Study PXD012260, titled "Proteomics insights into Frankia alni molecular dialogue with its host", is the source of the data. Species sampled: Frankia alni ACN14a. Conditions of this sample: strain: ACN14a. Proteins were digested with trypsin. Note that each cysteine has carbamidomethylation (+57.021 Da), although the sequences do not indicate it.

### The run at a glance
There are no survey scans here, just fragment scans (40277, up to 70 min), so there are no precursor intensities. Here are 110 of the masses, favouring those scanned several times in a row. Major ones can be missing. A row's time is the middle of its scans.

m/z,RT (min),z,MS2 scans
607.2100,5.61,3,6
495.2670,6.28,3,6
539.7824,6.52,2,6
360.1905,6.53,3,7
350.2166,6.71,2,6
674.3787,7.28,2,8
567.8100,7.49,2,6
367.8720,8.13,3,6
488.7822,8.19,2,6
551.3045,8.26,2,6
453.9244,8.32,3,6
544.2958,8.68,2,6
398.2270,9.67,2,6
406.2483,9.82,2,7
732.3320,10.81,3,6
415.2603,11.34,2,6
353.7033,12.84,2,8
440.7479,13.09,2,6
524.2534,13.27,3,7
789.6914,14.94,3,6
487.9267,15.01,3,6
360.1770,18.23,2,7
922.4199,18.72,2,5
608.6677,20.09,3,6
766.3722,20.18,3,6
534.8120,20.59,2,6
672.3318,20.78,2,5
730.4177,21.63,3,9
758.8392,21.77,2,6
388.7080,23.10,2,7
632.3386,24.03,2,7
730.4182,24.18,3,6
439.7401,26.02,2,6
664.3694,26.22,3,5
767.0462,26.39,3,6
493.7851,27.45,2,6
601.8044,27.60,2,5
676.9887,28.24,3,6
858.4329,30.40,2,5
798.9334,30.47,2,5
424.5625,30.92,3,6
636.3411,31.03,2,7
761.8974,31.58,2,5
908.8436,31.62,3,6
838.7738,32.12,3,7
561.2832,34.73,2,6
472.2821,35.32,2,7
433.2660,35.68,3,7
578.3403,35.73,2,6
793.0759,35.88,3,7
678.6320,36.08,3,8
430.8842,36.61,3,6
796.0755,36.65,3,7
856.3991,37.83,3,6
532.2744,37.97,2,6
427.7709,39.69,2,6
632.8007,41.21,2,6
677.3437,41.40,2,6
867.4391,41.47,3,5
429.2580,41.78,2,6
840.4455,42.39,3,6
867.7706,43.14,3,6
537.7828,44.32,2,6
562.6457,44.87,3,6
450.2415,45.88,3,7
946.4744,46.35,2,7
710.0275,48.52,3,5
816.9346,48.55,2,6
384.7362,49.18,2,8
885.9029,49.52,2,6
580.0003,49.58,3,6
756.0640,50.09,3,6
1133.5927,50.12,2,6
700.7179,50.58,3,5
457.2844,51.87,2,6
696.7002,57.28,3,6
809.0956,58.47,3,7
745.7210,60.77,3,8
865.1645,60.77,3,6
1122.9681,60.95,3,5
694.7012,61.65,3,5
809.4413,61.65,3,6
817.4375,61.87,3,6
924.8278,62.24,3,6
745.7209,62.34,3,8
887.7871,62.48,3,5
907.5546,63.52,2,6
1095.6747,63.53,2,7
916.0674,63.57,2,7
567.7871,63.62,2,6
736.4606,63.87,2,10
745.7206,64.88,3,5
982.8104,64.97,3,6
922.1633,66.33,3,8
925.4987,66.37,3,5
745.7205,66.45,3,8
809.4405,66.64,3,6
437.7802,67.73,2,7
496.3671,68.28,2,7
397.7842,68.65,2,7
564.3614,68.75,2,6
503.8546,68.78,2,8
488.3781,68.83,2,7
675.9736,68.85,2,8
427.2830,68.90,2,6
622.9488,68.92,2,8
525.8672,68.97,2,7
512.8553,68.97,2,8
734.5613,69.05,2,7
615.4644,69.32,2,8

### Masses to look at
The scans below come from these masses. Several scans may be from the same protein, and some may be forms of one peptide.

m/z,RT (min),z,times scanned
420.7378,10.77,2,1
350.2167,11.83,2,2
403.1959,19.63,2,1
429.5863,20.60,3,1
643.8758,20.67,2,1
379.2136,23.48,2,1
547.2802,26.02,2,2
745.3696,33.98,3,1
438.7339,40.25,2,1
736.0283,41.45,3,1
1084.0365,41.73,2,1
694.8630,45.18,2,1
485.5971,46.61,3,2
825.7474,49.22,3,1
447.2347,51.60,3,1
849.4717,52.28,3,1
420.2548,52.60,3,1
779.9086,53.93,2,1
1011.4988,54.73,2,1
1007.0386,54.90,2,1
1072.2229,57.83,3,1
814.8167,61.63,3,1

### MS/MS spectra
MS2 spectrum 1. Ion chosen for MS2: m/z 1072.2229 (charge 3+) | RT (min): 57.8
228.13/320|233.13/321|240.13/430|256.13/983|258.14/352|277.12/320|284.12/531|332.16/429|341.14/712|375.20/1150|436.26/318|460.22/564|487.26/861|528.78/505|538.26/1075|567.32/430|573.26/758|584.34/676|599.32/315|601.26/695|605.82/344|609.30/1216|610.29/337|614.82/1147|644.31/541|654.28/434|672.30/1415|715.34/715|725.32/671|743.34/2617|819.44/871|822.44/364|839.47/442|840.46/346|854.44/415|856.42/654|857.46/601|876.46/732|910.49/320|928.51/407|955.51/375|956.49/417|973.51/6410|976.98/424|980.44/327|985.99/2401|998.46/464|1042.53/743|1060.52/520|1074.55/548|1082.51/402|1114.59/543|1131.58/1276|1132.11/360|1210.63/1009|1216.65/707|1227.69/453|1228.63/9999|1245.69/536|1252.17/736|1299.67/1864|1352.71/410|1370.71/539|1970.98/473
Putative IDs: not identified

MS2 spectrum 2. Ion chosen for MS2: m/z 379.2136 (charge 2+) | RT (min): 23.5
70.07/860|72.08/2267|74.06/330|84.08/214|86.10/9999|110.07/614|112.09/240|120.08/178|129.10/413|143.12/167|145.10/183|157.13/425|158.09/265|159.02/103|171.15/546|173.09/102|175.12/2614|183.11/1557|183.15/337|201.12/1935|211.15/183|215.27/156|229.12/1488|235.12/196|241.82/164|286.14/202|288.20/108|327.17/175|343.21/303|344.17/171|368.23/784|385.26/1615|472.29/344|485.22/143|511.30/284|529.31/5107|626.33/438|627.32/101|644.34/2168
Putative IDs:
1. LDGSPLR - confident, 99%
Source protein: CysQ protein homolog (FRAAL2107, Q0RNY0)
Fragment matches: imm(P) 70.07; imm(L/I) 86.10; imm(R-NH3) 112.09; y1-NH3 158.09; y1 175.12; internal-PL-CO 183.15; a2 201.12; internal-PL 211.15; b2 229.12; b3 286.14; y2 288.20; y3-NH3 368.23; y3 385.26; y4 472.29; y5-H2O 511.30; y5 529.31; y6-H2O 626.33; y6 644.34

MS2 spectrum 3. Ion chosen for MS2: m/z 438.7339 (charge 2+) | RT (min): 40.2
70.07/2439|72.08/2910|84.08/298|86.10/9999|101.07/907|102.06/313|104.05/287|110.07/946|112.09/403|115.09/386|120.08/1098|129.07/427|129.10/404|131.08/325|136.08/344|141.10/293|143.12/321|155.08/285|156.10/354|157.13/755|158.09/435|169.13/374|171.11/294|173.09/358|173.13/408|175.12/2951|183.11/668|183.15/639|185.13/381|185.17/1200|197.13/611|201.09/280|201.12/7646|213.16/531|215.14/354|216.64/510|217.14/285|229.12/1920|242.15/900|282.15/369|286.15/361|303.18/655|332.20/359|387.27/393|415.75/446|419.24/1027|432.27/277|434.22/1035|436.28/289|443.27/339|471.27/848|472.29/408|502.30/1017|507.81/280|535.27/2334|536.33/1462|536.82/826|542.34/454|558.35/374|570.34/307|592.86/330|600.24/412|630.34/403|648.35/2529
Putative IDs:
1. DILTMGAR - probable, 85%
2. other - unlikely, 15%
Fragment matches: imm(L/I) 86.10; internal-GA-CO 101.07; imm(M) 104.05; imm(R-NH3) 112.09; internal-GA 129.07; y1-NH3 158.09; y1 175.12; internal-LT-H2O 197.13; a2 201.12; internal-LT 215.14; b2 229.12; y3-NH3 286.15; y3 303.18; y4 434.22; y5 535.27; y6-H2O 630.34; y6 648.35

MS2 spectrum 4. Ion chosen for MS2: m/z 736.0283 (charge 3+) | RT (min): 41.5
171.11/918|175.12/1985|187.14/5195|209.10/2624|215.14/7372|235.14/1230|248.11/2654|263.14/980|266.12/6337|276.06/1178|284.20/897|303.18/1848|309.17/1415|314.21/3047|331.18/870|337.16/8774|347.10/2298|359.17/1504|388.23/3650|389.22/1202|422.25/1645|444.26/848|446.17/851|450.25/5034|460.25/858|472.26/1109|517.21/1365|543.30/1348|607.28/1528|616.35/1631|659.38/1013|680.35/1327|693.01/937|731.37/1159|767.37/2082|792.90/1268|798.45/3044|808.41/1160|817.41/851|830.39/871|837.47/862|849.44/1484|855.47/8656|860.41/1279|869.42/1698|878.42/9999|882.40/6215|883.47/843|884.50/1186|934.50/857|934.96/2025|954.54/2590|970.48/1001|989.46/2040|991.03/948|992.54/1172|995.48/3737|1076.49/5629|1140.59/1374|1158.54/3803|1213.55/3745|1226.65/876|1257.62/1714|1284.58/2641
Putative IDs:
1. GAHALPGGFLAHSEEDLDAAAR selected as M+1 - confident, 99%
Source protein: DNA hydrolase (FRAAL3912, Q0RIW0)
Fragment matches: y1 175.12; internal-AH 209.10; b3-H2O 248.11; b3 266.12; a4 309.17; b8(2+) 331.18; b4 337.16; internal-PGGF 359.17; y4 388.23; internal-GFLA 389.22; a5 422.25; b5 450.25; internal-PGGFL 472.26; internal-PGGFLA 543.30; y11(2+) 607.28; y6 616.35; y20(3+) 693.01; y7 731.37; b9 808.41; y8 860.41; y17-H2O(2+) 869.42; y17(2+) 878.42; y18(2+) 934.96; y19(2+) 970.48; y9 989.46; b11 992.54; y10 1076.49; y11 1213.55; y12 1284.58

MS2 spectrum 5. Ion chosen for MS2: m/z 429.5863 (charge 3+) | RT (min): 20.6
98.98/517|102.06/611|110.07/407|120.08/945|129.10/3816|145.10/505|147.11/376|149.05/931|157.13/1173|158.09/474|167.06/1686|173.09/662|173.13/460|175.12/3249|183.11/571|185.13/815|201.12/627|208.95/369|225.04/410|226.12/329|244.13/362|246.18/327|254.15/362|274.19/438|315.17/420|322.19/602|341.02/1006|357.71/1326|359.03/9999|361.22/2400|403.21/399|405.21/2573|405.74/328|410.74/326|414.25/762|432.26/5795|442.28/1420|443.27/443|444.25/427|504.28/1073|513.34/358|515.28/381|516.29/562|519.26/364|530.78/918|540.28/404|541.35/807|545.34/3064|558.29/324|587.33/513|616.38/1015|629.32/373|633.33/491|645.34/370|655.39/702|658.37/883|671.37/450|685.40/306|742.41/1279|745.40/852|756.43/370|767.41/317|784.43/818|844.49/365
Putative IDs:
1. AKDKDLALASVR - confident, 99%
Source protein: Amidohydrolase-related domain-containing protein (FRAAL3478, Q0RK38)
Fragment matches: y1-NH3 158.09; y1 175.12; b2-NH3 183.11; y2 274.19; b3 315.17; y3 361.22; y4-H2O 414.25; y4 432.26; b5-H2O 540.28; y5 545.34; b5 558.29; y6 616.38; b6 671.37; b7 742.41; y8 844.49

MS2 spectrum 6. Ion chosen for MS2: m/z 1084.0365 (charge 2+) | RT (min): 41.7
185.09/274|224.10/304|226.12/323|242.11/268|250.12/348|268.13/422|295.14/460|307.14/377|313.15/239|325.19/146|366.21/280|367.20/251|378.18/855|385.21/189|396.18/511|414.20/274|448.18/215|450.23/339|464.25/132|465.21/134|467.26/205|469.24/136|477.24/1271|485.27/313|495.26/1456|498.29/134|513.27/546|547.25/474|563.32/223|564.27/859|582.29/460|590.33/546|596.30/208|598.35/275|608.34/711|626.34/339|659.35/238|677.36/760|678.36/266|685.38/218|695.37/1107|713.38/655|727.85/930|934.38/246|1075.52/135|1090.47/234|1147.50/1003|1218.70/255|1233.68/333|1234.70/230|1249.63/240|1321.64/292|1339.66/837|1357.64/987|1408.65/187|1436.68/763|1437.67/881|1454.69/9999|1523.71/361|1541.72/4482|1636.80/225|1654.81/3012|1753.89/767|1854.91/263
Putative IDs:
1. AGPSTVLSPPIGRPNEAGSSSAD - probable, 90%
Source protein: DNA hydrolase (FRAAL3912, Q0RIW0)
Fragment matches: internal-PS 185.09; internal-GPS-H2O 224.10; b3 226.12; internal-GPS 242.11; b4-H2O 295.14; b4 313.15; internal-PSTV 385.21; b5-H2O 396.18; b5 414.20; a6 485.27; b6-H2O 495.26; b6 513.27; a7 598.35; b7-H2O 608.34; b7 626.34; a8 685.38; b8-H2O 695.37; b8 713.38; y15(2+) 727.85; y10 934.38; precursor-NH3(2+) 1075.52; y11 1090.47; y12 1147.50; b13 1233.68; y14 1357.64; y15-H2O 1436.68; y15-NH3 1437.67; y15 1454.69; y16-H2O 1523.71; y16 1541.72; y17-H2O 1636.80; y17 1654.81; y18 1753.89; y19 1854.91

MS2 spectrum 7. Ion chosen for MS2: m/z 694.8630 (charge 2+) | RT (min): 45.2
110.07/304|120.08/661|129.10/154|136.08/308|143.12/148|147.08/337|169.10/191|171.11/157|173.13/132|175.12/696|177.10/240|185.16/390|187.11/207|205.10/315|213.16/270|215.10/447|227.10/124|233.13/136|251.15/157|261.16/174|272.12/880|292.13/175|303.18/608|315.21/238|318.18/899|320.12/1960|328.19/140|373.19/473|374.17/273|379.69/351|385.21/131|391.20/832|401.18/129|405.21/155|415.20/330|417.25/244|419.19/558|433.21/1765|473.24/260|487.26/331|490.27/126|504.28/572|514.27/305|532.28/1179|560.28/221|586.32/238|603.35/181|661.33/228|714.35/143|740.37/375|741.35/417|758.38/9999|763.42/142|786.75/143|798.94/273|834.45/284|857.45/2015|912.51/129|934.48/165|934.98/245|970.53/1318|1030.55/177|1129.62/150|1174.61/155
Putative IDs:
1. VDGFLVPTGAEQR - confident, 99%
Source protein: DNA hydrolase (FRAAL3912, Q0RIW0)
Fragment matches: imm(F) 120.08; y1 175.12; internal-GF-CO 177.10; internal-LV-CO 185.16; a2 187.11; internal-GF 205.10; internal-LV 213.16; b2 215.10; internal-FL 261.16; b3 272.12; y2 303.18; internal-GFL 318.18; internal-DGF 320.12; y7(2+) 379.69; a4 391.20; b4-H2O 401.18; y3-NH3 415.20; internal-GFLV 417.25; b4 419.19; internal-DGFL 433.21; a5 504.28; b5-H2O 514.27; b5 532.28; y5 560.28; y6 661.33; y7-H2O 740.37; y7-NH3 741.35; y7 758.38; y8 857.45; y9 970.53; y11 1174.61

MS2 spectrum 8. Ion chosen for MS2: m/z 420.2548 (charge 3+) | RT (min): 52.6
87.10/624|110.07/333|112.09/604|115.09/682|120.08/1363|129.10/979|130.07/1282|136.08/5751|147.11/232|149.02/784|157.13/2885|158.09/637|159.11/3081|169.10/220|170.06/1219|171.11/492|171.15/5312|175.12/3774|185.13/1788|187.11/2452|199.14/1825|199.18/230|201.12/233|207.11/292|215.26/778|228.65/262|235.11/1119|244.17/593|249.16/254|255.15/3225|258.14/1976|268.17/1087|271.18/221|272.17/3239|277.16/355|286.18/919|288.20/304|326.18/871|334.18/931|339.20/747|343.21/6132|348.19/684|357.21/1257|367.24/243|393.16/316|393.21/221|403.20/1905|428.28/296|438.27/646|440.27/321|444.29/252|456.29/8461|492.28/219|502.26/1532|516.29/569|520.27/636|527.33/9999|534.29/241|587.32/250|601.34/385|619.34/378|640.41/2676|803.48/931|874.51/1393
Putative IDs:
1. VVSVAYLAIAPR - confident, 99%
Source protein: DNA hydrolase (FRAAL3912, Q0RIW0)
Fragment matches: imm(R-NH3) 112.09; imm(Y) 136.08; internal-LA-CO 157.13; y1-NH3 158.09; internal-VS-CO 159.11; internal-AP 169.10; internal-VA 171.11; a2 171.15; y1 175.12; internal-LA 185.13; internal-VS 187.11; b2 199.14; internal-AY-CO 207.11; y4(2+) 228.65; internal-AY 235.11; internal-YL-CO 249.16; y2-NH3 255.15; internal-SVA 258.14; b3-H2O 268.17; y2 272.17; internal-YL 277.16; b3 286.18; y3-NH3 326.18; internal-VAY 334.18; y3 343.21; internal-AYL 348.19; internal-VSVA 357.21; b4-H2O 367.24; b5-H2O 438.27; y4 456.29; y5 527.33; b6-H2O 601.34; b6 619.34; y6 640.41; y8 874.51

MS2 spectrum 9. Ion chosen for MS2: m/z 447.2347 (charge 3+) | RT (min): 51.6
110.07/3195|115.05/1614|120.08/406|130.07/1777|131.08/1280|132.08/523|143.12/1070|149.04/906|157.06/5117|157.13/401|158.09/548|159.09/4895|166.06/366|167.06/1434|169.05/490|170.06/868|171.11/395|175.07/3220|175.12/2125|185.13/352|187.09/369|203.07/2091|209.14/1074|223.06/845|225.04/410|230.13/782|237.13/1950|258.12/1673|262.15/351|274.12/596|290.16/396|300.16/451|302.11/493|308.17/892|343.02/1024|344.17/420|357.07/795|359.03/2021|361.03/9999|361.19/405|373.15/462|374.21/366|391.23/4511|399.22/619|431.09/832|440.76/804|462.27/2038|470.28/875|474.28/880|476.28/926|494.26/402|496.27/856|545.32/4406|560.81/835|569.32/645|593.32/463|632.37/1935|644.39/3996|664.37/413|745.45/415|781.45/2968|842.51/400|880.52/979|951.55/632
Putative IDs:
1. SDWAVHVALWR - confident, 99%
Source protein: CysQ protein homolog (FRAAL2107, Q0RNY0)
Fragment matches: imm(H) 110.07; internal-AV-CO 143.12; internal-AL-CO 157.13; y1-NH3 158.09; imm(W) 159.09; internal-AV 171.11; a2 175.07; y1 175.12; internal-AL 185.13; b2 203.07; internal-VH-CO 209.14; internal-WA-CO 230.13; internal-VH 237.13; internal-WA 258.12; internal-DW-CO 274.12; internal-DW 302.11; y2-NH3 344.17; internal-DWA 373.15; y6(2+) 391.23; y7(2+) 440.76; y3 474.28; y8(2+) 476.28; internal-WAVH 494.26; y4 545.32; y9-NH3(2+) 560.81; y9(2+) 569.32; y5 644.39; y6 781.45; y7 880.52; y8 951.55

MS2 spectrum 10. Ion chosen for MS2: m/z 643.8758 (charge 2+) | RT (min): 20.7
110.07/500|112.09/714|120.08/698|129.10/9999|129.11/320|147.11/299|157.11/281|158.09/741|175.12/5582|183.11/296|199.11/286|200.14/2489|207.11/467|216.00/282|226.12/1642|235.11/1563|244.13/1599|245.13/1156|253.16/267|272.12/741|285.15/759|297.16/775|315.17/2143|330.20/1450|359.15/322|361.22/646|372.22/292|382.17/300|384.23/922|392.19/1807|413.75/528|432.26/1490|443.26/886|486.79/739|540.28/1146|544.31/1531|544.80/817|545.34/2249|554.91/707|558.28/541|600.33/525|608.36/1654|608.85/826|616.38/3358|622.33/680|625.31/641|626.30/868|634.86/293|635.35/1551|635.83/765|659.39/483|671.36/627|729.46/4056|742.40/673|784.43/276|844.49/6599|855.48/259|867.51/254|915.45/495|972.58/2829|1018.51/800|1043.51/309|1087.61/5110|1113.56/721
Same neutral mass as scan 5, at another charge and at about the same time. The peaks in common include that scan's b6, b7, y1, y3, y4, y5, y6 and y8.
Putative IDs:
1. AKDKDLALASVR - confident, 99%
Source protein: Amidohydrolase-related domain-containing protein (FRAAL3478, Q0RK38)
Fragment matches: imm(R-NH3) 112.09; imm(R) 129.11; y1-H2O 157.11; y1-NH3 158.09; y1 175.12; b2-NH3 183.11; b2 200.14; internal-KD 244.13; b3-H2O 297.16; b3 315.17; internal-DKD 359.15; y3 361.22; internal-KDK 372.22; y8-H2O(2+) 413.75; y4 432.26; b4 443.26; y9(2+) 486.79; b5-H2O 540.28; y10(2+) 544.31; y5 545.34; b5 558.28; y11(2+) 608.36; y6 616.38; precursor-H2O(2+) 634.86; b6 671.36; y7 729.46; b7 742.40; y8 844.49; b8 855.48; y9 972.58; y10 1087.61

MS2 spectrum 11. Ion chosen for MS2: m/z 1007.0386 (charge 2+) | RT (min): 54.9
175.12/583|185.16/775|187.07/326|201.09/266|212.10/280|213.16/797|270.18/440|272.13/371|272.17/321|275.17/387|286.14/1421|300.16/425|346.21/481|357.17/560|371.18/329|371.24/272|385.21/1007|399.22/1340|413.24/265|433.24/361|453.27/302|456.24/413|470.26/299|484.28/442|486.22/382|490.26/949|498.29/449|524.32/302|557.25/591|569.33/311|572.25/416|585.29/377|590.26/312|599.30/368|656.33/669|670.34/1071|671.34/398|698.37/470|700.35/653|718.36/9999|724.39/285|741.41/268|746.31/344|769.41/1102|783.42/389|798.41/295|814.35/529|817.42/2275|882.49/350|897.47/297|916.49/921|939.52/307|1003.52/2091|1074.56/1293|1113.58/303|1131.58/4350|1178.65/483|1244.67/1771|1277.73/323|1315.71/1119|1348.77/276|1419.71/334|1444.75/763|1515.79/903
Putative IDs:
1. IVGEVAEALGASVVPMGSAGAK - confident, 99%
Source protein: CysQ protein homolog (FRAAL2107, Q0RNY0)
Fragment matches: a2 185.16; internal-GE 187.07; internal-AE 201.09; b2 213.16; b3 270.18; internal-AEA 272.13; y3 275.17; internal-VGE 286.14; internal-EVA 300.16; y4 346.21; internal-VGEV 385.21; b4 399.22; y5 433.24; y6 490.26; b5 498.29; b6 569.33; b7 698.37; y8-H2O 700.35; y8 718.36; a8 741.41; b8 769.41; y9 817.42; b9 882.49; y10 916.49; b10 939.52; y11 1003.52; y12 1074.56; y13-H2O 1113.58; y13 1131.58; y14 1244.67; y15 1315.71; y16 1444.75; y17 1515.79

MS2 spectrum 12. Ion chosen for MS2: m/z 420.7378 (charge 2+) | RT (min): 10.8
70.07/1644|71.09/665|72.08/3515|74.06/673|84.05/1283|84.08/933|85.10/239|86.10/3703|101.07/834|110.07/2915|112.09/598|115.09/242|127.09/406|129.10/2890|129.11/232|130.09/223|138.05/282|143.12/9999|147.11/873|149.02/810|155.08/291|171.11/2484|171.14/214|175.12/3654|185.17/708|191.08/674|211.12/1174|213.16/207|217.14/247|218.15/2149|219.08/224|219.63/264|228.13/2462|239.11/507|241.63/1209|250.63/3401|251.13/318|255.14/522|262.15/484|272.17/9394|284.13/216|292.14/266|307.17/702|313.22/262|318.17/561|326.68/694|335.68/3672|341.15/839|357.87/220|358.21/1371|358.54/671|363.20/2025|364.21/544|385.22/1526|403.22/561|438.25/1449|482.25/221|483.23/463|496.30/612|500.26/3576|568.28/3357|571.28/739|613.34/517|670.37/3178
Putative IDs:
1. AVGLHTSR - confident, 99%
Source protein: CysQ protein homolog (FRAAL2107, Q0RNY0)
Fragment matches: imm(V) 72.08; imm(T) 74.06; imm(L/I) 86.10; imm(H) 110.07; imm(R-NH3) 112.09; imm(R) 129.11; a2 143.12; b2 171.11; y1 175.12; internal-HT-CO 211.12; b3 228.13; internal-HT 239.11; y4-H2O(2+) 241.63; y4(2+) 250.63; y2 262.15; y5(2+) 307.17; y6-H2O(2+) 326.68; y6(2+) 335.68; y3 363.20; y7(2+) 385.22; y4-H2O 482.25; y4-NH3 483.23; y4 500.26; y5 613.34; y6 670.37

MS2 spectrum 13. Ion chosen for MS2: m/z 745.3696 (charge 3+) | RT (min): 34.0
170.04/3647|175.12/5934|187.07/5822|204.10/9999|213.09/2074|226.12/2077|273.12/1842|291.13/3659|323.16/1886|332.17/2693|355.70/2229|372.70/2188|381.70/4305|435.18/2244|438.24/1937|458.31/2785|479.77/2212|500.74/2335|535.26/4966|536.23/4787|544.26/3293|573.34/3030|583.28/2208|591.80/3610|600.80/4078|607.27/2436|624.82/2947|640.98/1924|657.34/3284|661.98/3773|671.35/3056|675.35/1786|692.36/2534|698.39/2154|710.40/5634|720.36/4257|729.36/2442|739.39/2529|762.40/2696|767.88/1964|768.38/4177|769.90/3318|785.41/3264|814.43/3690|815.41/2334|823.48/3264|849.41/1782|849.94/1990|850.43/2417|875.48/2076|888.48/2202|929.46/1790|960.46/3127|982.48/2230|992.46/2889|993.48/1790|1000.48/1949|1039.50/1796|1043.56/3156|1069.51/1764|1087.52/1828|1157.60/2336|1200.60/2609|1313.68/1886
Putative IDs:
1. RKAEADSGNASLLGSVAATGSSGQ - confident, 99%
Source protein: Amidohydrolase-related domain-containing protein (FRAAL3478, Q0RK38)
Fragment matches: y2-NH3 187.07; y2 204.10; y3-H2O 273.12; y3 291.13; y5 435.18; b10(2+) 500.74; b11-H2O(2+) 535.26; y6 536.23; b11(2+) 544.26; b12-H2O(2+) 591.80; b12(2+) 600.80; y7 607.27; b13(2+) 657.34; b6 671.35; b15-H2O(2+) 720.36; b15(2+) 729.36; b16-H2O(2+) 769.90; b17(2+) 814.43; b8 815.41; b18(2+) 849.94; b10-H2O 982.48; b10 1000.48; y23(2+) 1039.50; b11-H2O 1069.51; b11 1087.52; b12 1200.60; b13 1313.68

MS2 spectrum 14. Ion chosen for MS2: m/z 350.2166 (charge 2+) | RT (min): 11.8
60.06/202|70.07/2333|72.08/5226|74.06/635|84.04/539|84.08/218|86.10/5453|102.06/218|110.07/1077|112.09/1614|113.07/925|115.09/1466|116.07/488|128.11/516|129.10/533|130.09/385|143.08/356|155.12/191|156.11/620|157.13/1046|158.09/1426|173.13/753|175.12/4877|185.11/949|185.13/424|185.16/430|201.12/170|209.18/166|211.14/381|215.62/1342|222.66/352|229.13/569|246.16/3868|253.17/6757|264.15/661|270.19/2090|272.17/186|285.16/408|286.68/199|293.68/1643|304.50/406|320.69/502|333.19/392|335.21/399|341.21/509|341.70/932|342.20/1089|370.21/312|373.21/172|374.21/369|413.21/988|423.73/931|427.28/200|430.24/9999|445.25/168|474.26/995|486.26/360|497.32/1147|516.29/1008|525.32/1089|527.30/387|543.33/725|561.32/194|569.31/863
Putative IDs: no peptide assigned

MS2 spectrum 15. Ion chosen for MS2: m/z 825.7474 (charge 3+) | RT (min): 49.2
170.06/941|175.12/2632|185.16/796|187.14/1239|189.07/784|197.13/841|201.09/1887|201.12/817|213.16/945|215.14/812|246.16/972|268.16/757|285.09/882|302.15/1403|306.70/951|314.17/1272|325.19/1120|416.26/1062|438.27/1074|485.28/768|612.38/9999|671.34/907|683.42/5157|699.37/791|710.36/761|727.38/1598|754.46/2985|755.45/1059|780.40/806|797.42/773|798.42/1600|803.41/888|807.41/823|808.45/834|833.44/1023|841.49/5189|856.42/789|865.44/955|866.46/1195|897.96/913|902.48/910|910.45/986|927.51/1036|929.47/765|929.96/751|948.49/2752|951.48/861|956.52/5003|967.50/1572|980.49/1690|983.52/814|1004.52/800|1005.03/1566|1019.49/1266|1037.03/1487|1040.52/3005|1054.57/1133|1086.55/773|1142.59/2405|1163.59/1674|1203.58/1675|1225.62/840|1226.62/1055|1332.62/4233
Putative IDs:
1. AEIYLHAGGQYEWDSAAPVAVAR selected as M+1 - confident, 99%
Source protein: CysQ protein homolog (FRAAL2107, Q0RNY0)
Fragment matches: y1 175.12; internal-PV 197.13; b2 201.09; y2 246.16; internal-APV 268.16; y6(2+) 306.70; b3 314.17; y4 416.26; internal-PVAVA 438.27; y6 612.38; y7 683.42; b6 727.38; y8 754.46; b7 798.42; y9 841.49; y10 956.52; b10 1040.52; y11 1142.59; b11 1203.58; b12 1332.62

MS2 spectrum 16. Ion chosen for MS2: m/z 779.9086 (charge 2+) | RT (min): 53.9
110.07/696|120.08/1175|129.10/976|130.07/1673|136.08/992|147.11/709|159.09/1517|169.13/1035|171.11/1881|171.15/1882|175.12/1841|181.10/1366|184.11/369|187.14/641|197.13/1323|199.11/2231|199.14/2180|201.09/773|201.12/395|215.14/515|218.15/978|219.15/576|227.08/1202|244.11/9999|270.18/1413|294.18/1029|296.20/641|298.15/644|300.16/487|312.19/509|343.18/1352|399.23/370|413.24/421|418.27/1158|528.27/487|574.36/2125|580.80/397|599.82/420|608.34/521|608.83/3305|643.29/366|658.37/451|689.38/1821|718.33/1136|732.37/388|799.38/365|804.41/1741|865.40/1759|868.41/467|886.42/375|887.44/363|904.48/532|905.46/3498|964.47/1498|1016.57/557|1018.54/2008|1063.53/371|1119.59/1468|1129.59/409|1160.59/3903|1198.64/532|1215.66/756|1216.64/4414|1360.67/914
Putative IDs:
1. VVAEPVVFGAWNDR - probable, 90%
Source protein: Superoxide dismutase (FRAAL6501, Q0RBR0)
Fragment matches: imm(F) 120.08; imm(W) 159.09; a2 171.15; y1 175.12; b2 199.14; b3 270.18; internal-PVV 296.20; internal-VAE 300.16; b4 399.23; y10(2+) 580.80; y5-H2O 643.29; y6 718.33; y7 865.40; y8 964.47; y9 1063.53; y10 1160.59; y12 1360.67

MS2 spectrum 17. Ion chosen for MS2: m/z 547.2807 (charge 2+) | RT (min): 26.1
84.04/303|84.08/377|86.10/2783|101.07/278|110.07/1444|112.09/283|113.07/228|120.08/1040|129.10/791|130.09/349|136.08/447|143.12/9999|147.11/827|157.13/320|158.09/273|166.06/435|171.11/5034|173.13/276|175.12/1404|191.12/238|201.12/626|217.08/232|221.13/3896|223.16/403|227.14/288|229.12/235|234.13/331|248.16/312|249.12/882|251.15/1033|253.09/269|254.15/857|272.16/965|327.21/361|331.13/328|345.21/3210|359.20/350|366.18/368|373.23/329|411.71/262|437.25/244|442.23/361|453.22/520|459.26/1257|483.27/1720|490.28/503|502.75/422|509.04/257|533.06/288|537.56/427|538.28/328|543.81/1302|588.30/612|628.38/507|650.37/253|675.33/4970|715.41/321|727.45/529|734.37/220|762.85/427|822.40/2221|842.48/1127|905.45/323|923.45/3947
Putative IDs:
1. AVTFSENPTK - confident, 99%
Source protein: Amidohydrolase-related domain-containing protein (FRAAL3478, Q0RK38)
Fragment matches: imm(E-H2O) 84.04; imm(K-NH3) 84.08; imm(F) 120.08; y1-H2O 129.10; y1-NH3 130.09; a2 143.12; y1 147.11; b2 171.11; internal-VT-CO 173.13; internal-VT 201.12; internal-SE 217.08; internal-TF-CO 221.13; y2 248.16; internal-TF 249.12; b3-H2O 254.15; b3 272.16; y3-H2O 327.21; internal-SEN 331.13; y3 345.21; y7(2+) 411.71; y4-NH3 442.23; y8-H2O(2+) 453.22; y4 459.26; y9-H2O(2+) 502.75; y5 588.30; y6 675.33; y7 822.40; y8 923.45

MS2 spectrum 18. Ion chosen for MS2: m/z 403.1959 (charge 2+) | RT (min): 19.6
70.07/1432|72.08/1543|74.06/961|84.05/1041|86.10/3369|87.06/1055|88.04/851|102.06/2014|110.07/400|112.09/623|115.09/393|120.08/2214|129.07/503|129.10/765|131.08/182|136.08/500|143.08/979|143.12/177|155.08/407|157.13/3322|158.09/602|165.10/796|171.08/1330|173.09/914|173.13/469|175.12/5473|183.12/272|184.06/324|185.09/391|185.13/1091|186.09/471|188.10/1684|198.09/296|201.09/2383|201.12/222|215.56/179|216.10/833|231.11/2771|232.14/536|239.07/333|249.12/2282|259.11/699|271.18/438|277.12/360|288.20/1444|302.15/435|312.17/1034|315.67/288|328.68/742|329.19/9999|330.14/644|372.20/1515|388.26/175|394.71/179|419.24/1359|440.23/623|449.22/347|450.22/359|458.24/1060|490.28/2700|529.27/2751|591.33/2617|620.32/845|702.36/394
Putative IDs:
1. EFAEPGR - confident, 99%
Source protein: CysQ protein homolog (FRAAL2107, Q0RNY0)
Fragment matches: imm(P) 70.07; imm(E-H2O) 84.05; a1 102.06; imm(R-NH3) 112.09; imm(F) 120.08; internal-PG 155.08; y1-NH3 158.09; internal-AE-CO 173.09; y1 175.12; internal-AE 201.09; y2 232.14; a2 249.12; b2-H2O 259.11; b2 277.12; y3-NH3 312.17; y3 329.19; b3-H2O 330.14; y4-H2O 440.23; y4 458.24; y5 529.27

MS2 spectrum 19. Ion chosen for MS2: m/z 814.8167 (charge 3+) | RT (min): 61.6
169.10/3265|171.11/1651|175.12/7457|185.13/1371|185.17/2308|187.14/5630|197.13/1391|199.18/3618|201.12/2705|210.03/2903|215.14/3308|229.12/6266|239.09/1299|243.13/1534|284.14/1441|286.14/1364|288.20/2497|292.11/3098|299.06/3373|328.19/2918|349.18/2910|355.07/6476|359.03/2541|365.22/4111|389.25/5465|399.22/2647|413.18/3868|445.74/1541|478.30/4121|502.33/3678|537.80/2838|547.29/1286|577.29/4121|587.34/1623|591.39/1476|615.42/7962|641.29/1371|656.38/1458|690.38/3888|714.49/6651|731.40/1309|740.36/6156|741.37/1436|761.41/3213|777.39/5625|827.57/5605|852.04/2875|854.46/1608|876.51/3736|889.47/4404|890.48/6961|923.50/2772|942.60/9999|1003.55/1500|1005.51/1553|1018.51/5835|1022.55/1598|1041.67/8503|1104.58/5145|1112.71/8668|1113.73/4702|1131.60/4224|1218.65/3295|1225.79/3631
Putative IDs:
1. IDVPWEPPAVLIAVDLVILTLR - confident, 99%
Source protein: DNA hydrolase (FRAAL3912, Q0RIW0)
Fragment matches: internal-PA 169.10; internal-AV 171.11; y1 175.12; internal-IA 185.13; internal-LT-CO 187.14; internal-VP 197.13; a2 201.12; internal-LT 215.14; b2 229.12; internal-PW 284.14; internal-AVD 286.14; y2 288.20; b3 328.19; internal-PPAV 365.22; y3 389.25; internal-IAVD 399.22; internal-PWE 413.18; internal-PPAVL 478.30; y4 502.33; internal-PPAVLI 591.39; y5 615.42; y6 714.49; b6 740.36; y7 827.57; y16(2+) 852.04; y8 942.60; b9 1005.51; y9 1041.67; b10 1104.58; y10 1112.71; y11 1225.79

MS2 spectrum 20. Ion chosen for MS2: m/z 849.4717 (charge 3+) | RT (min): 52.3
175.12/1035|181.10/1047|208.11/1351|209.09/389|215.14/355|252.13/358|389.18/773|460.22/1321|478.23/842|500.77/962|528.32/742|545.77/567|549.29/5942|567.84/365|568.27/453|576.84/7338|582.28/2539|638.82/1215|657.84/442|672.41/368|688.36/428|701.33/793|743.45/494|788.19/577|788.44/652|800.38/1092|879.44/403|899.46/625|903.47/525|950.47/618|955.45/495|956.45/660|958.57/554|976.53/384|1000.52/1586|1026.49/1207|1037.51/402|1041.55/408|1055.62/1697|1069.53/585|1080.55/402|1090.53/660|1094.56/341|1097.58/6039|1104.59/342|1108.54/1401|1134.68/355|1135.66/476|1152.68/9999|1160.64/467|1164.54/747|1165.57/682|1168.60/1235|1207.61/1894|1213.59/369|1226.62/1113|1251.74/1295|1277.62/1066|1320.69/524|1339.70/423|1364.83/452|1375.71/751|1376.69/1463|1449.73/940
Putative IDs:
1. QPPTAVTYDAHLVPPGTTAVALAVR selected as M+1 - probable, 90%
Source protein: Superoxide dismutase (FRAAL6501, Q0RBR0)
Fragment matches: y1 175.12; b2-H2O 208.11; b2-NH3 209.09; internal-PPG 252.13; b5-NH3 478.23; y11(2+) 528.32; y12-H2O(2+) 567.84; y12(2+) 576.84; b11-H2O(2+) 582.28; b12-H2O(2+) 638.82; b13-H2O(2+) 688.36; b9-H2O 955.45; b9-NH3 956.45; y10 958.57; y19(2+) 976.53; b10-H2O 1026.49; y11 1055.62; y12 1152.68; y23(2+) 1160.64; b11-NH3 1164.54; y13 1251.74; b12-NH3 1277.62; y14 1364.83; b13-H2O 1375.71; b13-NH3 1376.69

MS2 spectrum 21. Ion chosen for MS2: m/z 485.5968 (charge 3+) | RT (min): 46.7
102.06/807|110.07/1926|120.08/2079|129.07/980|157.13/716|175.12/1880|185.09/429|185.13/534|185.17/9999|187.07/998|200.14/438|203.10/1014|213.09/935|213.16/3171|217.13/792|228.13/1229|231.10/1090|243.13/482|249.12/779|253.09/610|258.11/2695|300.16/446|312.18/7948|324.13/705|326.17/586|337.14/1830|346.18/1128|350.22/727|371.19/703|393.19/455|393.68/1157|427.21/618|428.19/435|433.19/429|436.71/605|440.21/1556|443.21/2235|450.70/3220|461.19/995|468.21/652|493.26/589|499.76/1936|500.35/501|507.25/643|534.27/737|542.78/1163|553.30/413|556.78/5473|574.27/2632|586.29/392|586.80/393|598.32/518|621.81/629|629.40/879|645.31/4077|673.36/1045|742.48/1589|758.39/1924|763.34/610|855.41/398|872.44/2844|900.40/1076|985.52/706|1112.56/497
Putative IDs:
1. VLAGELNLAFDHR - confident, 99%
Source protein: DNA hydrolase (FRAAL3912, Q0RIW0)
Fragment matches: imm(E) 102.06; imm(H) 110.07; imm(F) 120.08; internal-AG 129.07; internal-LA-CO 157.13; y1 175.12; internal-LA 185.13; a2 185.17; internal-GE 187.07; internal-LN-CO 200.14; b2 213.16; internal-LN 228.13; internal-EL 243.13; internal-DH 253.09; internal-AGE 258.11; internal-GEL 300.16; y2 312.18; y6-NH3(2+) 371.19; y3 427.21; y8(2+) 493.26; y4 574.27; y10(2+) 586.29; y10(2+) M+1 586.80; y11(2+) 621.81; y5 645.31; y6 758.39; y7-NH3 855.41; y7 872.44; y8 985.52

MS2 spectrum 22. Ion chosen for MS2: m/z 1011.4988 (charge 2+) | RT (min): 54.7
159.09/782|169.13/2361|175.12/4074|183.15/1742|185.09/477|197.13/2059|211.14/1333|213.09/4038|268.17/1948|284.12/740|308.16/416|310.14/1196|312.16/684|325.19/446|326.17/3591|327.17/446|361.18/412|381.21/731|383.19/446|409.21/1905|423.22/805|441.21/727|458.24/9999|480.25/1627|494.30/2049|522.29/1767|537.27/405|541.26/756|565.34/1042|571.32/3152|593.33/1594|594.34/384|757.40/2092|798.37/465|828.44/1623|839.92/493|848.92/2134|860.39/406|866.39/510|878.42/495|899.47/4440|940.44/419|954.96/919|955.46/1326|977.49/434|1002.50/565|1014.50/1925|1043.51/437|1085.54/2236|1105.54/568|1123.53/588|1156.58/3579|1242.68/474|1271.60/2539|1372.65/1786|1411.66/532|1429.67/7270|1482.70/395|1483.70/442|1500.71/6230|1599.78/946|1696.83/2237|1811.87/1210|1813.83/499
Putative IDs:
1. LPDPVAGTDAADAAWLPADR - confident, 99%
Source protein: DNA hydrolase (FRAAL3912, Q0RIW0)
Fragment matches: imm(W) 159.09; internal-PV-CO 169.13; y1 175.12; a2 183.15; internal-PD-CO 185.09; internal-PV 197.13; b2 211.14; internal-PD 213.09; internal-PVA 268.17; internal-PAD 284.12; b3-H2O 308.16; internal-PDP 310.14; internal-DPV 312.16; internal-PVAG 325.19; b3 326.17; y3 361.18; internal-DPVA 383.19; internal-PDPV 409.21; b4 423.22; y4-NH3 441.21; y4 458.24; internal-PDPVA 480.25; a5 494.30; b5 522.29; internal-PDPVAG 537.27; internal-PVAGTD 541.26; a6 565.34; y5 571.32; b6 593.33; y6 757.40; y7 828.44; y17-H2O(2+) 839.92; y17(2+) 848.92; y8 899.47; y19(2+) 954.96; y19(2+) M+1 955.46; precursor-H2O(2+) 1002.50; y9 1014.50; y10 1085.54; b12 1123.53; y11 1156.58; y12 1271.60; y13 1372.65; y14-H2O 1411.66; y14 1429.67; y15-H2O 1482.70; y15-H2O M+1 1483.70; y15 1500.71; y16 1599.78; y17 1696.83; y18 1811.87

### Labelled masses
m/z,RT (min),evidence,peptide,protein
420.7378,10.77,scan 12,AVGLHTSR,CysQ protein homolog (Q0RNY0)
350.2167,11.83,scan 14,not assigned,-
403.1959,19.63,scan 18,EFAEPGR,CysQ protein homolog (Q0RNY0)
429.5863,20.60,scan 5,AKDKDLALASVR,Amidohydrolase-related domain-containing protein (Q0RK38)
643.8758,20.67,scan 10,AKDKDLALASVR,Amidohydrolase-related domain-containing protein (Q0RK38)
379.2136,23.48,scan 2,LDGSPLR,CysQ protein homolog (Q0RNY0)
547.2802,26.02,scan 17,AVTFSENPTK,Amidohydrolase-related domain-containing protein (Q0RK38)
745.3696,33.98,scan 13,RKAEADSGNASLLGSVAATGSSGQ,Amidohydrolase-related domain-containing protein (Q0RK38)
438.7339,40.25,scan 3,DILTMGAR,-
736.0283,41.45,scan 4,GAHALPGGFLAHSEEDLDAAAR selected as M+1,DNA hydrolase (Q0RIW0)
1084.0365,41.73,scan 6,AGPSTVLSPPIGRPNEAGSSSAD,DNA hydrolase (Q0RIW0)
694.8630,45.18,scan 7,VDGFLVPTGAEQR,DNA hydrolase (Q0RIW0)
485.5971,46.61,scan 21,VLAGELNLAFDHR,DNA hydrolase (Q0RIW0)
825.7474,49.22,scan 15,AEIYLHAGGQYEWDSAAPVAVAR selected as M+1,CysQ protein homolog (Q0RNY0)
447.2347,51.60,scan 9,SDWAVHVALWR,CysQ protein homolog (Q0RNY0)
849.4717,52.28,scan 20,QPPTAVTYDAHLVPPGTTAVALAVR selected as M+1,Superoxide dismutase (Q0RBR0)
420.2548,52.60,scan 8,VVSVAYLAIAPR,DNA hydrolase (Q0RIW0)
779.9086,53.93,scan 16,VVAEPVVFGAWNDR,Superoxide dismutase (Q0RBR0)
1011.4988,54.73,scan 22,LPDPVAGTDAADAAWLPADR,DNA hydrolase (Q0RIW0)
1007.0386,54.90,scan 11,IVGEVAEALGASVVPMGSAGAK,CysQ protein homolog (Q0RNY0)
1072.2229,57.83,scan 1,not assigned,-
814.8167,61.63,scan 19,IDVPWEPPAVLIAVDLVILTLR,DNA hydrolase (Q0RIW0)

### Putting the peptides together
- Scans 2, 9, 11, 12, 15 and 18: 6 peptides of CysQ protein homolog (FRAAL2107, Q0RNY0). These scans cover residues 112-129, 177-198 and 207-244 of its 277 residues.
- Scans 4, 6, 7, 8, 19, 21 and 22: 7 peptides of DNA hydrolase (FRAAL3912, Q0RIW0). These scans cover residues 2-23, 41-62, 95-139, 196-208 and 220-242 of its 242 residues.
- Scans 5, 10, 13 and 17: 3 peptides of Amidohydrolase-related domain-containing protein (FRAAL3478, Q0RK38). These scans cover residues 119-130, 176-185 and 407-430 of its 430 residues.
- Scans 16 and 20: 2 peptides of Superoxide dismutase (FRAAL6501, Q0RBR0). These scans cover residues 46-84 of its 204 residues.